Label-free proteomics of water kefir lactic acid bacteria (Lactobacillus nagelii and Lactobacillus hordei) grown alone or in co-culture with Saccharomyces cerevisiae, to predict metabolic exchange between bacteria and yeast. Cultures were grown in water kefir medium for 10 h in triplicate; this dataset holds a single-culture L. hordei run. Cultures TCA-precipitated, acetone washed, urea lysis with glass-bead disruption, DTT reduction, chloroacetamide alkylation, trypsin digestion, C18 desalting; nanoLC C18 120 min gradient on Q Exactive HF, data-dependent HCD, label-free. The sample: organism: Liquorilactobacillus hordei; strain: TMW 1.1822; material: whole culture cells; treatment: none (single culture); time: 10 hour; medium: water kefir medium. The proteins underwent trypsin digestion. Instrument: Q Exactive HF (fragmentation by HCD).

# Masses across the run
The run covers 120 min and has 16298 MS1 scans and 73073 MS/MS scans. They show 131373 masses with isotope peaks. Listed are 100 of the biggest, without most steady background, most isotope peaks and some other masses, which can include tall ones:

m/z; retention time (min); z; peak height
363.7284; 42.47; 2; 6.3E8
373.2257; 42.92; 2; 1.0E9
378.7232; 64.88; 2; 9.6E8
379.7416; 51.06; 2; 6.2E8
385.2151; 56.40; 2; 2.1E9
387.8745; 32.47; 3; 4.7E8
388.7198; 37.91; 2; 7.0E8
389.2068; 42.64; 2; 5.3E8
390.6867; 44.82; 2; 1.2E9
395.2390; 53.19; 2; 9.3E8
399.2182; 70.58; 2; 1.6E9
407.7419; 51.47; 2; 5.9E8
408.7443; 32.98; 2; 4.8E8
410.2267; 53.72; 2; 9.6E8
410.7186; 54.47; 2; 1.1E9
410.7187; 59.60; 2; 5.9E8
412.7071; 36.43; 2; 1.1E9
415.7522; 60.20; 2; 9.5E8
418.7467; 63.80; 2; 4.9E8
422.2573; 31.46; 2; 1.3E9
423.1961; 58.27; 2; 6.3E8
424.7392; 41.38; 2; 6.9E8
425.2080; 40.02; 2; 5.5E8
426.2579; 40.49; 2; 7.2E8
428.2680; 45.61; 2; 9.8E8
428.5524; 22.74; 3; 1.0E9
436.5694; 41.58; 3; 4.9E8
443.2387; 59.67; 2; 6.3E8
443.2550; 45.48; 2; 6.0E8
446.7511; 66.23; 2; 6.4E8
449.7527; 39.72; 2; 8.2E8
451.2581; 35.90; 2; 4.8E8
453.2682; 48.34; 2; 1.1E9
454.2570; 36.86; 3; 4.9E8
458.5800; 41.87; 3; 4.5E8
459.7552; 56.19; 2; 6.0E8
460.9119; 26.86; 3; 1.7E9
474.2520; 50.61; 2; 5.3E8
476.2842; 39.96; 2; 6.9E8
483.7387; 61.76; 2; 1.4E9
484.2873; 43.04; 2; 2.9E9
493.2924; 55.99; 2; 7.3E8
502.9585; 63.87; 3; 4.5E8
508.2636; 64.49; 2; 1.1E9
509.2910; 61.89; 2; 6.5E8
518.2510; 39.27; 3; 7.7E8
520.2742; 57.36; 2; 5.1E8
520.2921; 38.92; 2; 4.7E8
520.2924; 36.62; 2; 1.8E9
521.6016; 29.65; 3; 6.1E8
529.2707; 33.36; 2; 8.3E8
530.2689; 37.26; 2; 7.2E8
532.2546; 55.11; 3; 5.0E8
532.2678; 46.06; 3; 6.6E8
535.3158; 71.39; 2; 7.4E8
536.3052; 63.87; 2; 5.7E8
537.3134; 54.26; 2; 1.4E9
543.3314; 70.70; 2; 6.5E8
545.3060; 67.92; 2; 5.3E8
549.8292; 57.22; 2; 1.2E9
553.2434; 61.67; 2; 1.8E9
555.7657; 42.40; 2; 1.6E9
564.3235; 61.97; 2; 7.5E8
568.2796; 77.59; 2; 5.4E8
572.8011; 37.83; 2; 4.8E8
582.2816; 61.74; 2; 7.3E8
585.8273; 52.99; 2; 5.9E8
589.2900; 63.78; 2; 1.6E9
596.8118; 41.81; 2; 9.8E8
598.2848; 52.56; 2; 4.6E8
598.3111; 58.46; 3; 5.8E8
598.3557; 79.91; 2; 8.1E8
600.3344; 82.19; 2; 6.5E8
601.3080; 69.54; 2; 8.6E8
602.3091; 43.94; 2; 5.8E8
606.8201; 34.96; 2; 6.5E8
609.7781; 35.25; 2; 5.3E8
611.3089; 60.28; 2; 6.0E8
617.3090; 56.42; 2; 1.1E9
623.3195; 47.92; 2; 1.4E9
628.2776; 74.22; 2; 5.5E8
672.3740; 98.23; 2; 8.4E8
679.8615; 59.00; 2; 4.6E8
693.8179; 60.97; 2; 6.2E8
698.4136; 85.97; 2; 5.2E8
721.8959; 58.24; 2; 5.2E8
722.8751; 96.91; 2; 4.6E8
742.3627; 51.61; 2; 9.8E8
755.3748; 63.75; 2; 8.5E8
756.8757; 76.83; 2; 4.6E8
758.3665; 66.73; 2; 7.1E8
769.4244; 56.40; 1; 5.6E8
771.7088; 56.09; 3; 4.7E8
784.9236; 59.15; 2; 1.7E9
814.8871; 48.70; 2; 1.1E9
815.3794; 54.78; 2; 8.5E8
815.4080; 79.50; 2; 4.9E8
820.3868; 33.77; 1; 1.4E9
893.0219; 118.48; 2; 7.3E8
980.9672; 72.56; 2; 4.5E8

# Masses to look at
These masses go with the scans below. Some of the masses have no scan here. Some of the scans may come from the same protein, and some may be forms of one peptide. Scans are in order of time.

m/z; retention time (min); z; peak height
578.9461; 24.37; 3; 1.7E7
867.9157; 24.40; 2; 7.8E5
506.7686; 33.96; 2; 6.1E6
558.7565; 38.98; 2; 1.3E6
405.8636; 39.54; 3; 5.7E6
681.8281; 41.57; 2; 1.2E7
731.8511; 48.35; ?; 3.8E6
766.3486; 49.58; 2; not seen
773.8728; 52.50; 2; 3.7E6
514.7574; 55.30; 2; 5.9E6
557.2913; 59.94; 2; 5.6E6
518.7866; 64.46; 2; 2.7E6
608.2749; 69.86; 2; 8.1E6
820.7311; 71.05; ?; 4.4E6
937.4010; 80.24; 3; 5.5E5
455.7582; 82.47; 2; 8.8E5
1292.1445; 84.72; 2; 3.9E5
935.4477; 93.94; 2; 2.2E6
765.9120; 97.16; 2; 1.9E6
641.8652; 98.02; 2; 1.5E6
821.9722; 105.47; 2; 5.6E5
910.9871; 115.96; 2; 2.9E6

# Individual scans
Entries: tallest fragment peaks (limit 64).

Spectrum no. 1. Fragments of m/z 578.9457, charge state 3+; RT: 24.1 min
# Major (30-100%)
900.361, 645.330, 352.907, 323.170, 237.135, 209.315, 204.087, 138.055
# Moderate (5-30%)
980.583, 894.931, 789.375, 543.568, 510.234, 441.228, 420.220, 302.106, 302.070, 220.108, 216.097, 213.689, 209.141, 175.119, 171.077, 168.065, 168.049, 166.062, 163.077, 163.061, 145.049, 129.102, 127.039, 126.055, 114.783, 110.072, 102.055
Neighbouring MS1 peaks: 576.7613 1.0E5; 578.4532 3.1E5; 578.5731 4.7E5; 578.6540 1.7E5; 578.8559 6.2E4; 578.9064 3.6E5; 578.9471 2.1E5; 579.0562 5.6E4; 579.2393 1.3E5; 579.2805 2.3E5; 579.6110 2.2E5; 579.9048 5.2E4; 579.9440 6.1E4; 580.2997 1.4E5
Fragment assignments:
175.119,y1
420.220,y4
645.330,y6
323.170,y6++
216.097,b3
Best match: AGSIDKDTSAGSPQSTGR [0.90]
Source protein: Flagellar hook protein FlgE (flgG, A0A3S6QRF4, Liquorilactobacillus hordei)

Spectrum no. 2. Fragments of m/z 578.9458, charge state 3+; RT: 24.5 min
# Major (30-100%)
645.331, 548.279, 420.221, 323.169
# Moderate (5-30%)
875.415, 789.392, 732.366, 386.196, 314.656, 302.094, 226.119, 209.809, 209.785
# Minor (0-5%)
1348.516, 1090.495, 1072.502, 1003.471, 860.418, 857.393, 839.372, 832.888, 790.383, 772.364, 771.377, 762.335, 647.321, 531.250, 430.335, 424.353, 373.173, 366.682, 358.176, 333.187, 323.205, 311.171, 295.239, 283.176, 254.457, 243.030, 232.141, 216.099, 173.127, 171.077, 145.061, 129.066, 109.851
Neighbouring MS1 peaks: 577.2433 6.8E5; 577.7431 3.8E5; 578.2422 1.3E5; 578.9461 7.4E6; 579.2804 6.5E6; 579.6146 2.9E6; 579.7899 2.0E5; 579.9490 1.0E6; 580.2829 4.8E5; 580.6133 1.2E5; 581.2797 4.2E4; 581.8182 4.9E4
The same precursor as scan 1 and at about the same time. Shared peaks include that scan's b3, y4, y6 and y6++.
Fragment assignments:
232.141,y2
333.187,y3
420.221,y4
548.279,y5
645.331,y6
323.169,y6++
732.366,y7
366.682,y7++
789.392,y8
860.418,y9
129.066,b2
216.099,b3
875.415,b9
1003.471,b11
1090.495,b12
531.250,y5-NH3
314.656,y6-NH3++
358.176,y7-NH3++
771.377,y8-H2O
772.364,y8-NH3
386.196,y8-H2O++
311.171,b4-H2O
857.393,b9-H2O
1072.502,b12-H2O
145.061,int GS
226.119,int PQ
373.173,int GSID
Best match: AGSIDKDTSAGSPQSTGR [0.99]
Source protein: Flagellar hook protein FlgE (flgG, A0A3S6QRF4, Liquorilactobacillus hordei)

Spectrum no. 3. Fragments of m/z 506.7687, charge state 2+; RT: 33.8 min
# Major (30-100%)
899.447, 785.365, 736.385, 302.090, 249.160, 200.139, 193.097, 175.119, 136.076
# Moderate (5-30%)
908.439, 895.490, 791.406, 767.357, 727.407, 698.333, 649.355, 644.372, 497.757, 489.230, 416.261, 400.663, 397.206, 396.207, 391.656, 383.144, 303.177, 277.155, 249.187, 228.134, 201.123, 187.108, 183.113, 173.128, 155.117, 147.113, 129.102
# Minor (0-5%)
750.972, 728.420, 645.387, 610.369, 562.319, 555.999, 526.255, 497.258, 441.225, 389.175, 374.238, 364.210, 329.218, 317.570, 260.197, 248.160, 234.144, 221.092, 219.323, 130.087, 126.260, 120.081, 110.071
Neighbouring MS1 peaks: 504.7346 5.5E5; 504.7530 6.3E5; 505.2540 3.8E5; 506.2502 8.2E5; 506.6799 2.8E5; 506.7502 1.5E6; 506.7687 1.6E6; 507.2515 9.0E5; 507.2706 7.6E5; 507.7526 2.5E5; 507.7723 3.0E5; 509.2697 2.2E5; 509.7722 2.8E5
Fragment assignments:
147.113,y1
248.160,y2
562.319,y5
649.355,y6
736.385,y7
899.447,y8
277.155,b2
129.102,y1-H2O
130.087,y1-NH3
441.225,y8-H2O++
249.160,a2
136.076,Imm-Y
Best match: IYSSSNITK [0.99]
Source protein: LytR family transcriptional regulator (BSQ49_01390, A0A3S6QM85, Liquorilactobacillus hordei)

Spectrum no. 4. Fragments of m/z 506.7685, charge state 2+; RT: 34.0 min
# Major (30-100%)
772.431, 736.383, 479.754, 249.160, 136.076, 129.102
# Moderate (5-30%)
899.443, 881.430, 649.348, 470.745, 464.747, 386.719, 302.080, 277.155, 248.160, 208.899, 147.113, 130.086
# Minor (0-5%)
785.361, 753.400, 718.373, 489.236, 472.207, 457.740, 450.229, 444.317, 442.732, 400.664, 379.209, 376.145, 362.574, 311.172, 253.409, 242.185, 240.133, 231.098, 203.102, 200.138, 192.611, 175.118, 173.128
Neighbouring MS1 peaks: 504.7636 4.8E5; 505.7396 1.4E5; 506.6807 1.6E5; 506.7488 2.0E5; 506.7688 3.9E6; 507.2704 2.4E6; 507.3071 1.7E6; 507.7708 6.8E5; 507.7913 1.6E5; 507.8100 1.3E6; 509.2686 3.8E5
Same precursor as scan 3 and at about the same time. The peaks in common include that scan's b2, y1, y2, y6, y7 and y8.
Fragment assignments:
147.113,y1
248.160,y2
649.348,y6
736.383,y7
899.443,y8
450.229,y8++
277.155,b2
129.102,y1-H2O
130.086,y1-NH3
718.373,y7-H2O
881.430,y8-H2O
249.160,a2
376.145,int SSSN
136.076,Imm-Y
Best match: IYSSSNITK [0.99]
Source protein: LytR family transcriptional regulator (BSQ49_01390, A0A3S6QM85, Liquorilactobacillus hordei)

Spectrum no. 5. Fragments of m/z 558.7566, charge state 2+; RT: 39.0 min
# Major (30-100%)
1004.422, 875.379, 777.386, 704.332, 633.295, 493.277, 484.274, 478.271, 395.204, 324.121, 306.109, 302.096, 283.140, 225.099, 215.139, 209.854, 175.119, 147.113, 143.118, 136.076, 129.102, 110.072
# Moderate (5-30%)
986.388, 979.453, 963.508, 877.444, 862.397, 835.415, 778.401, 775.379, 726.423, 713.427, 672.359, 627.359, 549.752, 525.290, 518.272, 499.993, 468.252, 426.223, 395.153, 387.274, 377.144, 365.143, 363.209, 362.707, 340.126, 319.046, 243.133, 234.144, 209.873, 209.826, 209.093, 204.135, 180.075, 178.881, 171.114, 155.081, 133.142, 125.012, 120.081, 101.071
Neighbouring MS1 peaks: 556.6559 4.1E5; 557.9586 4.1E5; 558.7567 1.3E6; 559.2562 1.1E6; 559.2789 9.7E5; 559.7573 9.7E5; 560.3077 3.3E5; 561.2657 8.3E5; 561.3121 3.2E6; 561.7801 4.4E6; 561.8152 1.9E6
Fragment assignments:
175.119,y1
395.204,y3
777.386,y7
979.453,y9
225.099,b2
340.126,b3
549.752,precursor-H2O++
110.072,Imm-H
136.076,Imm-Y
Best match: HSDPLGDYGR [0.60]; alternatively none of these [0.40]
Source protein: LytR family transcriptional regulator (BSQ49_01390, A0A3S6QM85, Liquorilactobacillus hordei), if the peptide is right

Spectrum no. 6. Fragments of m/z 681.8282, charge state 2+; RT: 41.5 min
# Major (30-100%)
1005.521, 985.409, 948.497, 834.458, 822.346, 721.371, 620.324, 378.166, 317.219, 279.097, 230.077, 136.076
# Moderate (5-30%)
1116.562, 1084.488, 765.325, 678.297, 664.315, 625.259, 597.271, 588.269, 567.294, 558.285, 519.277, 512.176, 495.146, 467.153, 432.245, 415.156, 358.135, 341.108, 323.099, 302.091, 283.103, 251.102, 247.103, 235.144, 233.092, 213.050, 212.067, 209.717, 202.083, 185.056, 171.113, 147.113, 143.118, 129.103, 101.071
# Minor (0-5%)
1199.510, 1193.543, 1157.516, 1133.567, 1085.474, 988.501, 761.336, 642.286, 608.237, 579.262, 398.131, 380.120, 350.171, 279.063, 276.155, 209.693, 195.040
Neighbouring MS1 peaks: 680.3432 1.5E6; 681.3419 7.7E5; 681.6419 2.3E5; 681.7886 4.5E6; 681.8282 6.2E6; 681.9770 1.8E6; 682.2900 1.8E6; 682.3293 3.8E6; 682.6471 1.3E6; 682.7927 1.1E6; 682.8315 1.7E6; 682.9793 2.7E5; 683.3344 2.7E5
Fragment assignments:
147.113,y1
317.219,y3
432.245,y4
519.277,y5
620.324,y6
721.371,y7
834.458,y8
948.497,y9
1005.521,y10
1133.567,y11
567.294,y11++
230.077,b2
358.135,b3
415.156,b4
642.286,b6
129.103,y1-H2O
988.501,y10-NH3
1116.562,y11-NH3
558.285,y11-H2O++
212.067,b2-H2O
213.050,b2-NH3
341.108,b3-NH3
398.131,b4-NH3
512.176,b5-NH3
625.259,b6-NH3
1199.510,b12-NH3
202.083,a2
143.118,int GL-CO
171.113,int GL
101.071,Imm-Q
Best match: DNQGNLTTSDGLK [0.99]
Source protein: Flagellar hook protein FlgE (flgG, A0A3S6QRF4, Liquorilactobacillus hordei)

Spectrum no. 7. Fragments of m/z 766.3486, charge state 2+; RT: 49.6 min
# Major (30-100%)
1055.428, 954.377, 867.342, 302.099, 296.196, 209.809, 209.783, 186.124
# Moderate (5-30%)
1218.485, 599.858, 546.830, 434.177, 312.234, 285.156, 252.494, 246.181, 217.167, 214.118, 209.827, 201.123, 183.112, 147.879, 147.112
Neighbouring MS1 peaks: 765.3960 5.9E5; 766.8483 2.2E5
Fragment assignments:
867.342,y7
434.177,y7++
954.377,y8
1055.428,y9
1218.485,y10
201.123,b2
183.112,b2-H2O
296.196,b3-H2O
Best match: VTLYTSPSC[Carbamidomethyl]TSC[Carbamidomethyl]R [0.90]
Source protein: Global transcriptional regulator Spx (spx, A0A3Q8C923, Liquorilactobacillus hordei)

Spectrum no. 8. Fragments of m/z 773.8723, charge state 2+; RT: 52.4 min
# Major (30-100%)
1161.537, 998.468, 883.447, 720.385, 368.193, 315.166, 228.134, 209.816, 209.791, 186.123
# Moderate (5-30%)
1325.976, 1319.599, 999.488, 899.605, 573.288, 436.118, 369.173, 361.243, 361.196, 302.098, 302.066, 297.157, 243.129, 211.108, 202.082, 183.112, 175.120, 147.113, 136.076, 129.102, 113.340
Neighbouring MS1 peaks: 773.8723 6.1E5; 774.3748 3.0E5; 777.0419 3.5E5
Fragment assignments:
147.113,y1
361.243,y3
720.385,y8
883.447,y9
998.468,y10
1161.537,y11
1319.599,y13
228.134,b2
315.166,b3
129.102,y1-H2O
211.108,b2-NH3
297.157,b3-H2O
368.193,b4-H2O
369.173,b4-NH3
202.082,int NS
136.076,Imm-Y
Best match: LNSAYDYGGSGTTIK [0.99]
Source protein: LytR family transcriptional regulator (BSQ49_01390, A0A3S6QM85, Liquorilactobacillus hordei)

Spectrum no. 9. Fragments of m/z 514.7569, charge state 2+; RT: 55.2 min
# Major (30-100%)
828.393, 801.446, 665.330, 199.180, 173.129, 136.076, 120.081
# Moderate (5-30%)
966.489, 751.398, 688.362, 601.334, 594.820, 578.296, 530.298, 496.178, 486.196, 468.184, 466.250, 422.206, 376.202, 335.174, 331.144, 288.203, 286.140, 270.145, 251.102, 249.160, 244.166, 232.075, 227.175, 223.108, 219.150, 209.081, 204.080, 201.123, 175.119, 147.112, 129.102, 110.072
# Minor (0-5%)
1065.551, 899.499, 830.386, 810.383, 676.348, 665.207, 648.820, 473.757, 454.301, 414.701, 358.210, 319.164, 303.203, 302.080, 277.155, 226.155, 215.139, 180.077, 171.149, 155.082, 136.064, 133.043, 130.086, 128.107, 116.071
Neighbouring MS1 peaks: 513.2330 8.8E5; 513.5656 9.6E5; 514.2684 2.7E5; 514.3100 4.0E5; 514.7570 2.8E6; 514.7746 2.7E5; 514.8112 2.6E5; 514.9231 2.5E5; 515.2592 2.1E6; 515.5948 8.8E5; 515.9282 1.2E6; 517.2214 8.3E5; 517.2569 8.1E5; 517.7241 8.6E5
Fragment assignments:
147.112,y1
335.174,y3
422.206,y4
578.296,y6
665.330,y7
828.393,y8
414.701,y8++
201.123,b2
129.102,y1-H2O
130.086,y1-NH3
810.383,y8-H2O
173.129,a2
223.108,int YS-CO
249.160,int LY-CO
251.102,int YS
277.155,int LY
136.076,Imm-Y
Best match: SLYSGVSGMK [0.99]
Source protein: Flagellar hook protein FlgE (flgG, A0A3S6QRF4, Liquorilactobacillus hordei)

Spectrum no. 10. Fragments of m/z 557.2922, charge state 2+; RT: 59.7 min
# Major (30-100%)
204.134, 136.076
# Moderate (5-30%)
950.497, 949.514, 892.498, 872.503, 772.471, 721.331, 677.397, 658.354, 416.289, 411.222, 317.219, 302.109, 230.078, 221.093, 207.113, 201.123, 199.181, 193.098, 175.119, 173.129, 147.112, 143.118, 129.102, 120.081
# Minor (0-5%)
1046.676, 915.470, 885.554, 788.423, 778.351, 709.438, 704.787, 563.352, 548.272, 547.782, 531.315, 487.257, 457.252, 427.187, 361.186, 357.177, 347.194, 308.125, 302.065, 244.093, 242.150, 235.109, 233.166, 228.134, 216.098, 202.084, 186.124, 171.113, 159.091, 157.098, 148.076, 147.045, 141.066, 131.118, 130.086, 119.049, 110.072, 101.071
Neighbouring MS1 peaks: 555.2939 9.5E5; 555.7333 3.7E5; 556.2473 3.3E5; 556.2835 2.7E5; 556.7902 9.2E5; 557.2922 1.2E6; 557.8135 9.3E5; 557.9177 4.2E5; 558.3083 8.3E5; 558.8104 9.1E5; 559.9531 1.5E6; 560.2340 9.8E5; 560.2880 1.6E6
Fragment assignments:
147.112,y1
204.134,y2
317.219,y3
416.289,y4
563.352,y5
677.397,y6
892.498,y8
949.514,y9
221.093,b2
308.125,b3
129.102,y1-H2O
130.086,y1-NH3
186.124,y2-H2O
788.423,y7-NH3
778.351,b7-H2O
193.098,a2
547.782,precursor-H2O++
548.272,precursor-NH3++
143.118,int LG-CO
171.113,int LG
216.098,int SQ
361.186,int NFV
101.071,Imm-Q
120.081,Imm-F
136.076,Imm-Y
Best match: YGSQNFVLGK via the M+1 peak [0.99]
Source protein: Flagellar hook protein FlgE (flgG, A0A3S6QRF4, Liquorilactobacillus hordei)

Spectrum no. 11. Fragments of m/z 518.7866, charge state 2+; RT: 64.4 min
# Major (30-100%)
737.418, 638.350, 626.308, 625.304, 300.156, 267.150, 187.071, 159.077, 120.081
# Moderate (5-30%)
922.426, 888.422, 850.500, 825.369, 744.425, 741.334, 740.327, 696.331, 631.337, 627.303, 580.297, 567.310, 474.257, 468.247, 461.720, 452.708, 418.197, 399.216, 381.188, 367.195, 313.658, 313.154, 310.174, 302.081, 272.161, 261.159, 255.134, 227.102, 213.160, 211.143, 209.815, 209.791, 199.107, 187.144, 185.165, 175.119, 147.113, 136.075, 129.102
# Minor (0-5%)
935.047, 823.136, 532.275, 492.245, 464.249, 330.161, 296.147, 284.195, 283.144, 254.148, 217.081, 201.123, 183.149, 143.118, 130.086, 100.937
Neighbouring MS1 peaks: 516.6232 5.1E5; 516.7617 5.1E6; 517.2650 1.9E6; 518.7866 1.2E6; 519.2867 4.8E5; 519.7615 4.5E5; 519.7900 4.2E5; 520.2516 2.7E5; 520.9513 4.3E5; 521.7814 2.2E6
Fragment assignments:
147.113,y1
310.174,y2
367.195,y3
468.247,y4
567.310,y5
638.350,y6
737.418,y7
850.500,y8
187.071,b2
300.156,b3
399.216,b4
129.102,y1-H2O
130.086,y1-NH3
159.077,a2
272.161,a3
185.165,int LV-CO
201.123,int VT
213.160,int LV
284.195,int ALV
136.075,Imm-Y
Best match: DALVAVTGYK [0.99]
Source protein: LytR family transcriptional regulator (BSQ49_01390, A0A3S6QM85, Liquorilactobacillus hordei)

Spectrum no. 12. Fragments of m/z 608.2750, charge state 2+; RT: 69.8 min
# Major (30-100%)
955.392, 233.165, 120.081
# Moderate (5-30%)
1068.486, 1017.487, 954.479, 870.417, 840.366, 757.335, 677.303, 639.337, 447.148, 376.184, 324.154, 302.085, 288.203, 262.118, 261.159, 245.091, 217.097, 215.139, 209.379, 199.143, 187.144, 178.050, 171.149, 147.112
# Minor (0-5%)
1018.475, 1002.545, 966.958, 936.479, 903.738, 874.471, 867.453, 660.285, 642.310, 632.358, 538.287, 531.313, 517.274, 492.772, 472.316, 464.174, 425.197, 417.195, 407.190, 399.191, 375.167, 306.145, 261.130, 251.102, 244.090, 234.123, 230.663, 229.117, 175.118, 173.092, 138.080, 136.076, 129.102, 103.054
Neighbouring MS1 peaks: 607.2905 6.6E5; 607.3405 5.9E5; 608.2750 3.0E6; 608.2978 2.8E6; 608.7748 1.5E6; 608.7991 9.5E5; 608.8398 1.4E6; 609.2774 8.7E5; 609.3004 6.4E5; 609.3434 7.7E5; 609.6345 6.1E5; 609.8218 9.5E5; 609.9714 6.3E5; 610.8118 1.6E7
Fragment assignments: no ion series assigned
Best match: unidentified

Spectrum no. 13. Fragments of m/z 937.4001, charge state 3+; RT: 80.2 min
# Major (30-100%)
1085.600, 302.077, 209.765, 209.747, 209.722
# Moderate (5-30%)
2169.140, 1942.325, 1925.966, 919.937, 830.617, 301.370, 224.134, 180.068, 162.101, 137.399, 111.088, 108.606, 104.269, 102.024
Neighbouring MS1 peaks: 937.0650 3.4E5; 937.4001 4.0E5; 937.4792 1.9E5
Fragment assignments: no ion series assigned
Best match: no confident match

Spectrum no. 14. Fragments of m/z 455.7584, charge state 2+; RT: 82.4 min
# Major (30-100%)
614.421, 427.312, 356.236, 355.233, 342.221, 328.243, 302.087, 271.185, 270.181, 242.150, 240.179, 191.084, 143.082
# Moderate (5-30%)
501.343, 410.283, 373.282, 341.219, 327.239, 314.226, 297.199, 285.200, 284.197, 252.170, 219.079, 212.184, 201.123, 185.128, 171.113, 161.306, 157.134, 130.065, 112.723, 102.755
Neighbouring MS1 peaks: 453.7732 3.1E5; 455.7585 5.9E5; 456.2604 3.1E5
Fragment assignments: no ion series assigned
Best match: no confident match

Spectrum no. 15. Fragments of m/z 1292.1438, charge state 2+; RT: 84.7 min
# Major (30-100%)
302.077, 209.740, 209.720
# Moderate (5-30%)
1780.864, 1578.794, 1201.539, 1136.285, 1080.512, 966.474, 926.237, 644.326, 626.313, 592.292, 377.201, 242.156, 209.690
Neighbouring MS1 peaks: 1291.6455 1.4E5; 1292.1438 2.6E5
Fragment assignments:
377.201,y3
592.292,y5
966.474,y9
1080.512,y10
1578.794,y15
1780.864,y17
644.326,b6
626.313,b6-H2O
Best match: SSLNLESATTGNTLLNSSSINTTEK via the M+1 peak [0.90]
Source protein: LytR family transcriptional regulator (BSQ49_01390, A0A3S6QM85, Liquorilactobacillus hordei)

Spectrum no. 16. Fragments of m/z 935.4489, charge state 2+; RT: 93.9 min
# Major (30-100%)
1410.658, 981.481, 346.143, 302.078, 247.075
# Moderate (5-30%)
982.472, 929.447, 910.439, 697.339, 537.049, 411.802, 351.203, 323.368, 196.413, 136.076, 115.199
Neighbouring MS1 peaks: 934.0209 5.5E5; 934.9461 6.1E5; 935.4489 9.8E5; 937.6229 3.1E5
Fragment assignments:
351.203,y3
697.339,y6
910.439,y8
981.481,y9
1410.658,y13
247.075,b2
346.143,b3
Best match: MDVISDNIANVNTMGFK via the M+1 peak [0.90]
Source protein: Flagellar hook protein FlgE (flgG, A0A3S6QRF4, Liquorilactobacillus hordei)

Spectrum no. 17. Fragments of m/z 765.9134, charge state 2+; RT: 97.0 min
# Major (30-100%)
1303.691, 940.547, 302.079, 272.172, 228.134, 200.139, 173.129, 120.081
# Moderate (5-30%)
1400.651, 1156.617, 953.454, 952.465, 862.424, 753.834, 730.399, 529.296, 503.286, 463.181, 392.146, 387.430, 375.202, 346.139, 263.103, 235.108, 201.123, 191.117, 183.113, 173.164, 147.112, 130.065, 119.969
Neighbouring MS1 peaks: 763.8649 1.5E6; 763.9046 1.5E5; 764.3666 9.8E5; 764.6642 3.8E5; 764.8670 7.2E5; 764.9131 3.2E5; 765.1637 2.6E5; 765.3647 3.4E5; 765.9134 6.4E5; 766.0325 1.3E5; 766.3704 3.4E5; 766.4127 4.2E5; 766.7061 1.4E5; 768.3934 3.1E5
Fragment assignments:
147.112,y1
503.286,y4
730.399,y6
940.547,y8
1156.617,y10
1303.691,y11
228.134,b2
375.202,b3
200.139,a2
235.108,int FS
120.081,Imm-F
Best match: NIFSEPLNINEIK [0.99]
Source protein: Global transcriptional regulator Spx (spx, A0A3Q8C923, Liquorilactobacillus hordei)

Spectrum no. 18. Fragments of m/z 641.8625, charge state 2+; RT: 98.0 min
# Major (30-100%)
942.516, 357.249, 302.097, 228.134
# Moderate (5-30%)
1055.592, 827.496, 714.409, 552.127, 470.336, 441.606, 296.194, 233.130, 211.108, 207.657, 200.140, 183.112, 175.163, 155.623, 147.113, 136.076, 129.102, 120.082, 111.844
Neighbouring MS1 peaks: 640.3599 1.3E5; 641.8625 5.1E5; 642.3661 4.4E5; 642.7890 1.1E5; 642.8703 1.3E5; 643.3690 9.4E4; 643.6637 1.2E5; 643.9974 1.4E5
Fragment assignments:
147.113,y1
357.249,y3
470.336,y4
714.409,y6
827.496,y7
942.516,y8
1055.592,y9
228.134,b2
129.102,y1-H2O
211.108,b2-NH3
200.140,a2
Best match: LNIDLDEIPLK [0.90]
Source protein: Global transcriptional regulator Spx (spx, A0A3Q8C923, Liquorilactobacillus hordei)

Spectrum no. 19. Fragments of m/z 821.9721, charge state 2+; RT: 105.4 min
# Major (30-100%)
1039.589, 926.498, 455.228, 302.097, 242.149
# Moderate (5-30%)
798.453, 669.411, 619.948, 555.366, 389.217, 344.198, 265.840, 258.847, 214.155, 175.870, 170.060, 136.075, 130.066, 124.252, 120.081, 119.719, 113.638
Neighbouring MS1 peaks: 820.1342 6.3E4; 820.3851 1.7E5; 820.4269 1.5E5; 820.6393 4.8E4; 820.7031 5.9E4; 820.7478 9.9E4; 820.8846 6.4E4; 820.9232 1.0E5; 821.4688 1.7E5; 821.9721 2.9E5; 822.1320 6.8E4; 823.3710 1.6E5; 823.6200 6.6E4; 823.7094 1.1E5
Fragment assignments:
555.366,y5
669.411,y6
798.453,y7
926.498,y8
1039.589,y9
242.149,b2
389.217,b3
214.155,a2
120.081,Imm-F
Best match: QLFTLIQENPGLLR via the M+1 peak [0.99]
Source protein: Global transcriptional regulator Spx (spx, A0A3Q8C923, Liquorilactobacillus hordei)

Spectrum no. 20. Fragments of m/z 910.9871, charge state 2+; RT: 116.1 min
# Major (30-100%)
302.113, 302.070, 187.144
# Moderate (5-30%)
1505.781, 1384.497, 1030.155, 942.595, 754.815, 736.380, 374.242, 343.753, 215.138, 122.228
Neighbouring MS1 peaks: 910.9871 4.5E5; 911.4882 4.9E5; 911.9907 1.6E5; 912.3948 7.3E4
Fragment assignments:
374.242,y3
942.595,y8
1505.781,y13
215.138,b2
187.144,a2
Best match: TITTSDEMLQTLINLK [0.90]
Source protein: Flagellar hook protein FlgE (flgG, A0A3S6QRF4, Liquorilactobacillus hordei)

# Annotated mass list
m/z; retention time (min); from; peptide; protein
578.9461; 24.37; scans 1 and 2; AGSIDKDTSAGSPQSTGR; flgG
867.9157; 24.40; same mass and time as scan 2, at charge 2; AGSIDKDTSAGSPQSTGR; flgG
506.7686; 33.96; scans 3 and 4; IYSSSNITK; LytR family transcriptional regulator (A0A3S6QM85)
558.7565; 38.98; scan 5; HSDPLGDYGR (uncertain); LytR family transcriptional regulator (A0A3S6QM85), if the peptide is right
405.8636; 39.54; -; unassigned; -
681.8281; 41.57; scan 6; DNQGNLTTSDGLK; flgG
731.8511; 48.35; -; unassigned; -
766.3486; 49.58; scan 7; VTLYTSPSC[Carbamidomethyl]TSC[Carbamidomethyl]R; spx
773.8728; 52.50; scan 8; LNSAYDYGGSGTTIK; LytR family transcriptional regulator (A0A3S6QM85)
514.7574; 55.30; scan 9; SLYSGVSGMK; flgG
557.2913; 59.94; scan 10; YGSQNFVLGK via the M+1 peak; flgG
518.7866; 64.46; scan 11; DALVAVTGYK; LytR family transcriptional regulator (A0A3S6QM85)
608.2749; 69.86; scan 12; unassigned; -
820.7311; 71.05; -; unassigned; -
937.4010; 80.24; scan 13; unassigned; -
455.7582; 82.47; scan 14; unassigned; -
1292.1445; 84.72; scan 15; SSLNLESATTGNTLLNSSSINTTEK via the M+1 peak; LytR family transcriptional regulator (A0A3S6QM85)
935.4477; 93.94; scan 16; MDVISDNIANVNTMGFK via the M+1 peak; flgG
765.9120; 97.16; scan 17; NIFSEPLNINEIK; spx
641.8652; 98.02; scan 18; LNIDLDEIPLK; spx
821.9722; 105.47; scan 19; QLFTLIQENPGLLR via the M+1 peak; spx
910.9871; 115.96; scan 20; TITTSDEMLQTLINLK; flgG

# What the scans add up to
- Scans 1, 2, 6, 9, 10, 16 and 20: 6 peptides of Flagellar hook protein FlgE (flgG, A0A3S6QRF4, Liquorilactobacillus hordei). These scans cover residues 4-13, 19-35, 73-90, 122-134, 196-205 and 279-294 of its 296 residues.
- Scans 3, 4, 8, 11 and 15: 4 peptides of LytR family transcriptional regulator (BSQ49_01390, A0A3S6QM85, Liquorilactobacillus hordei). These scans cover residues 60-68, 125-134, 141-155 and 322-346 of its 346 residues. Scan 5 may belong here too.
- Scans 7, 17, 18 and 19: 4 peptides of Global transcriptional regulator Spx (spx, A0A3Q8C923, Liquorilactobacillus hordei). These scans cover residues 2-14, 31-43 and 67-91 of its 132 residues.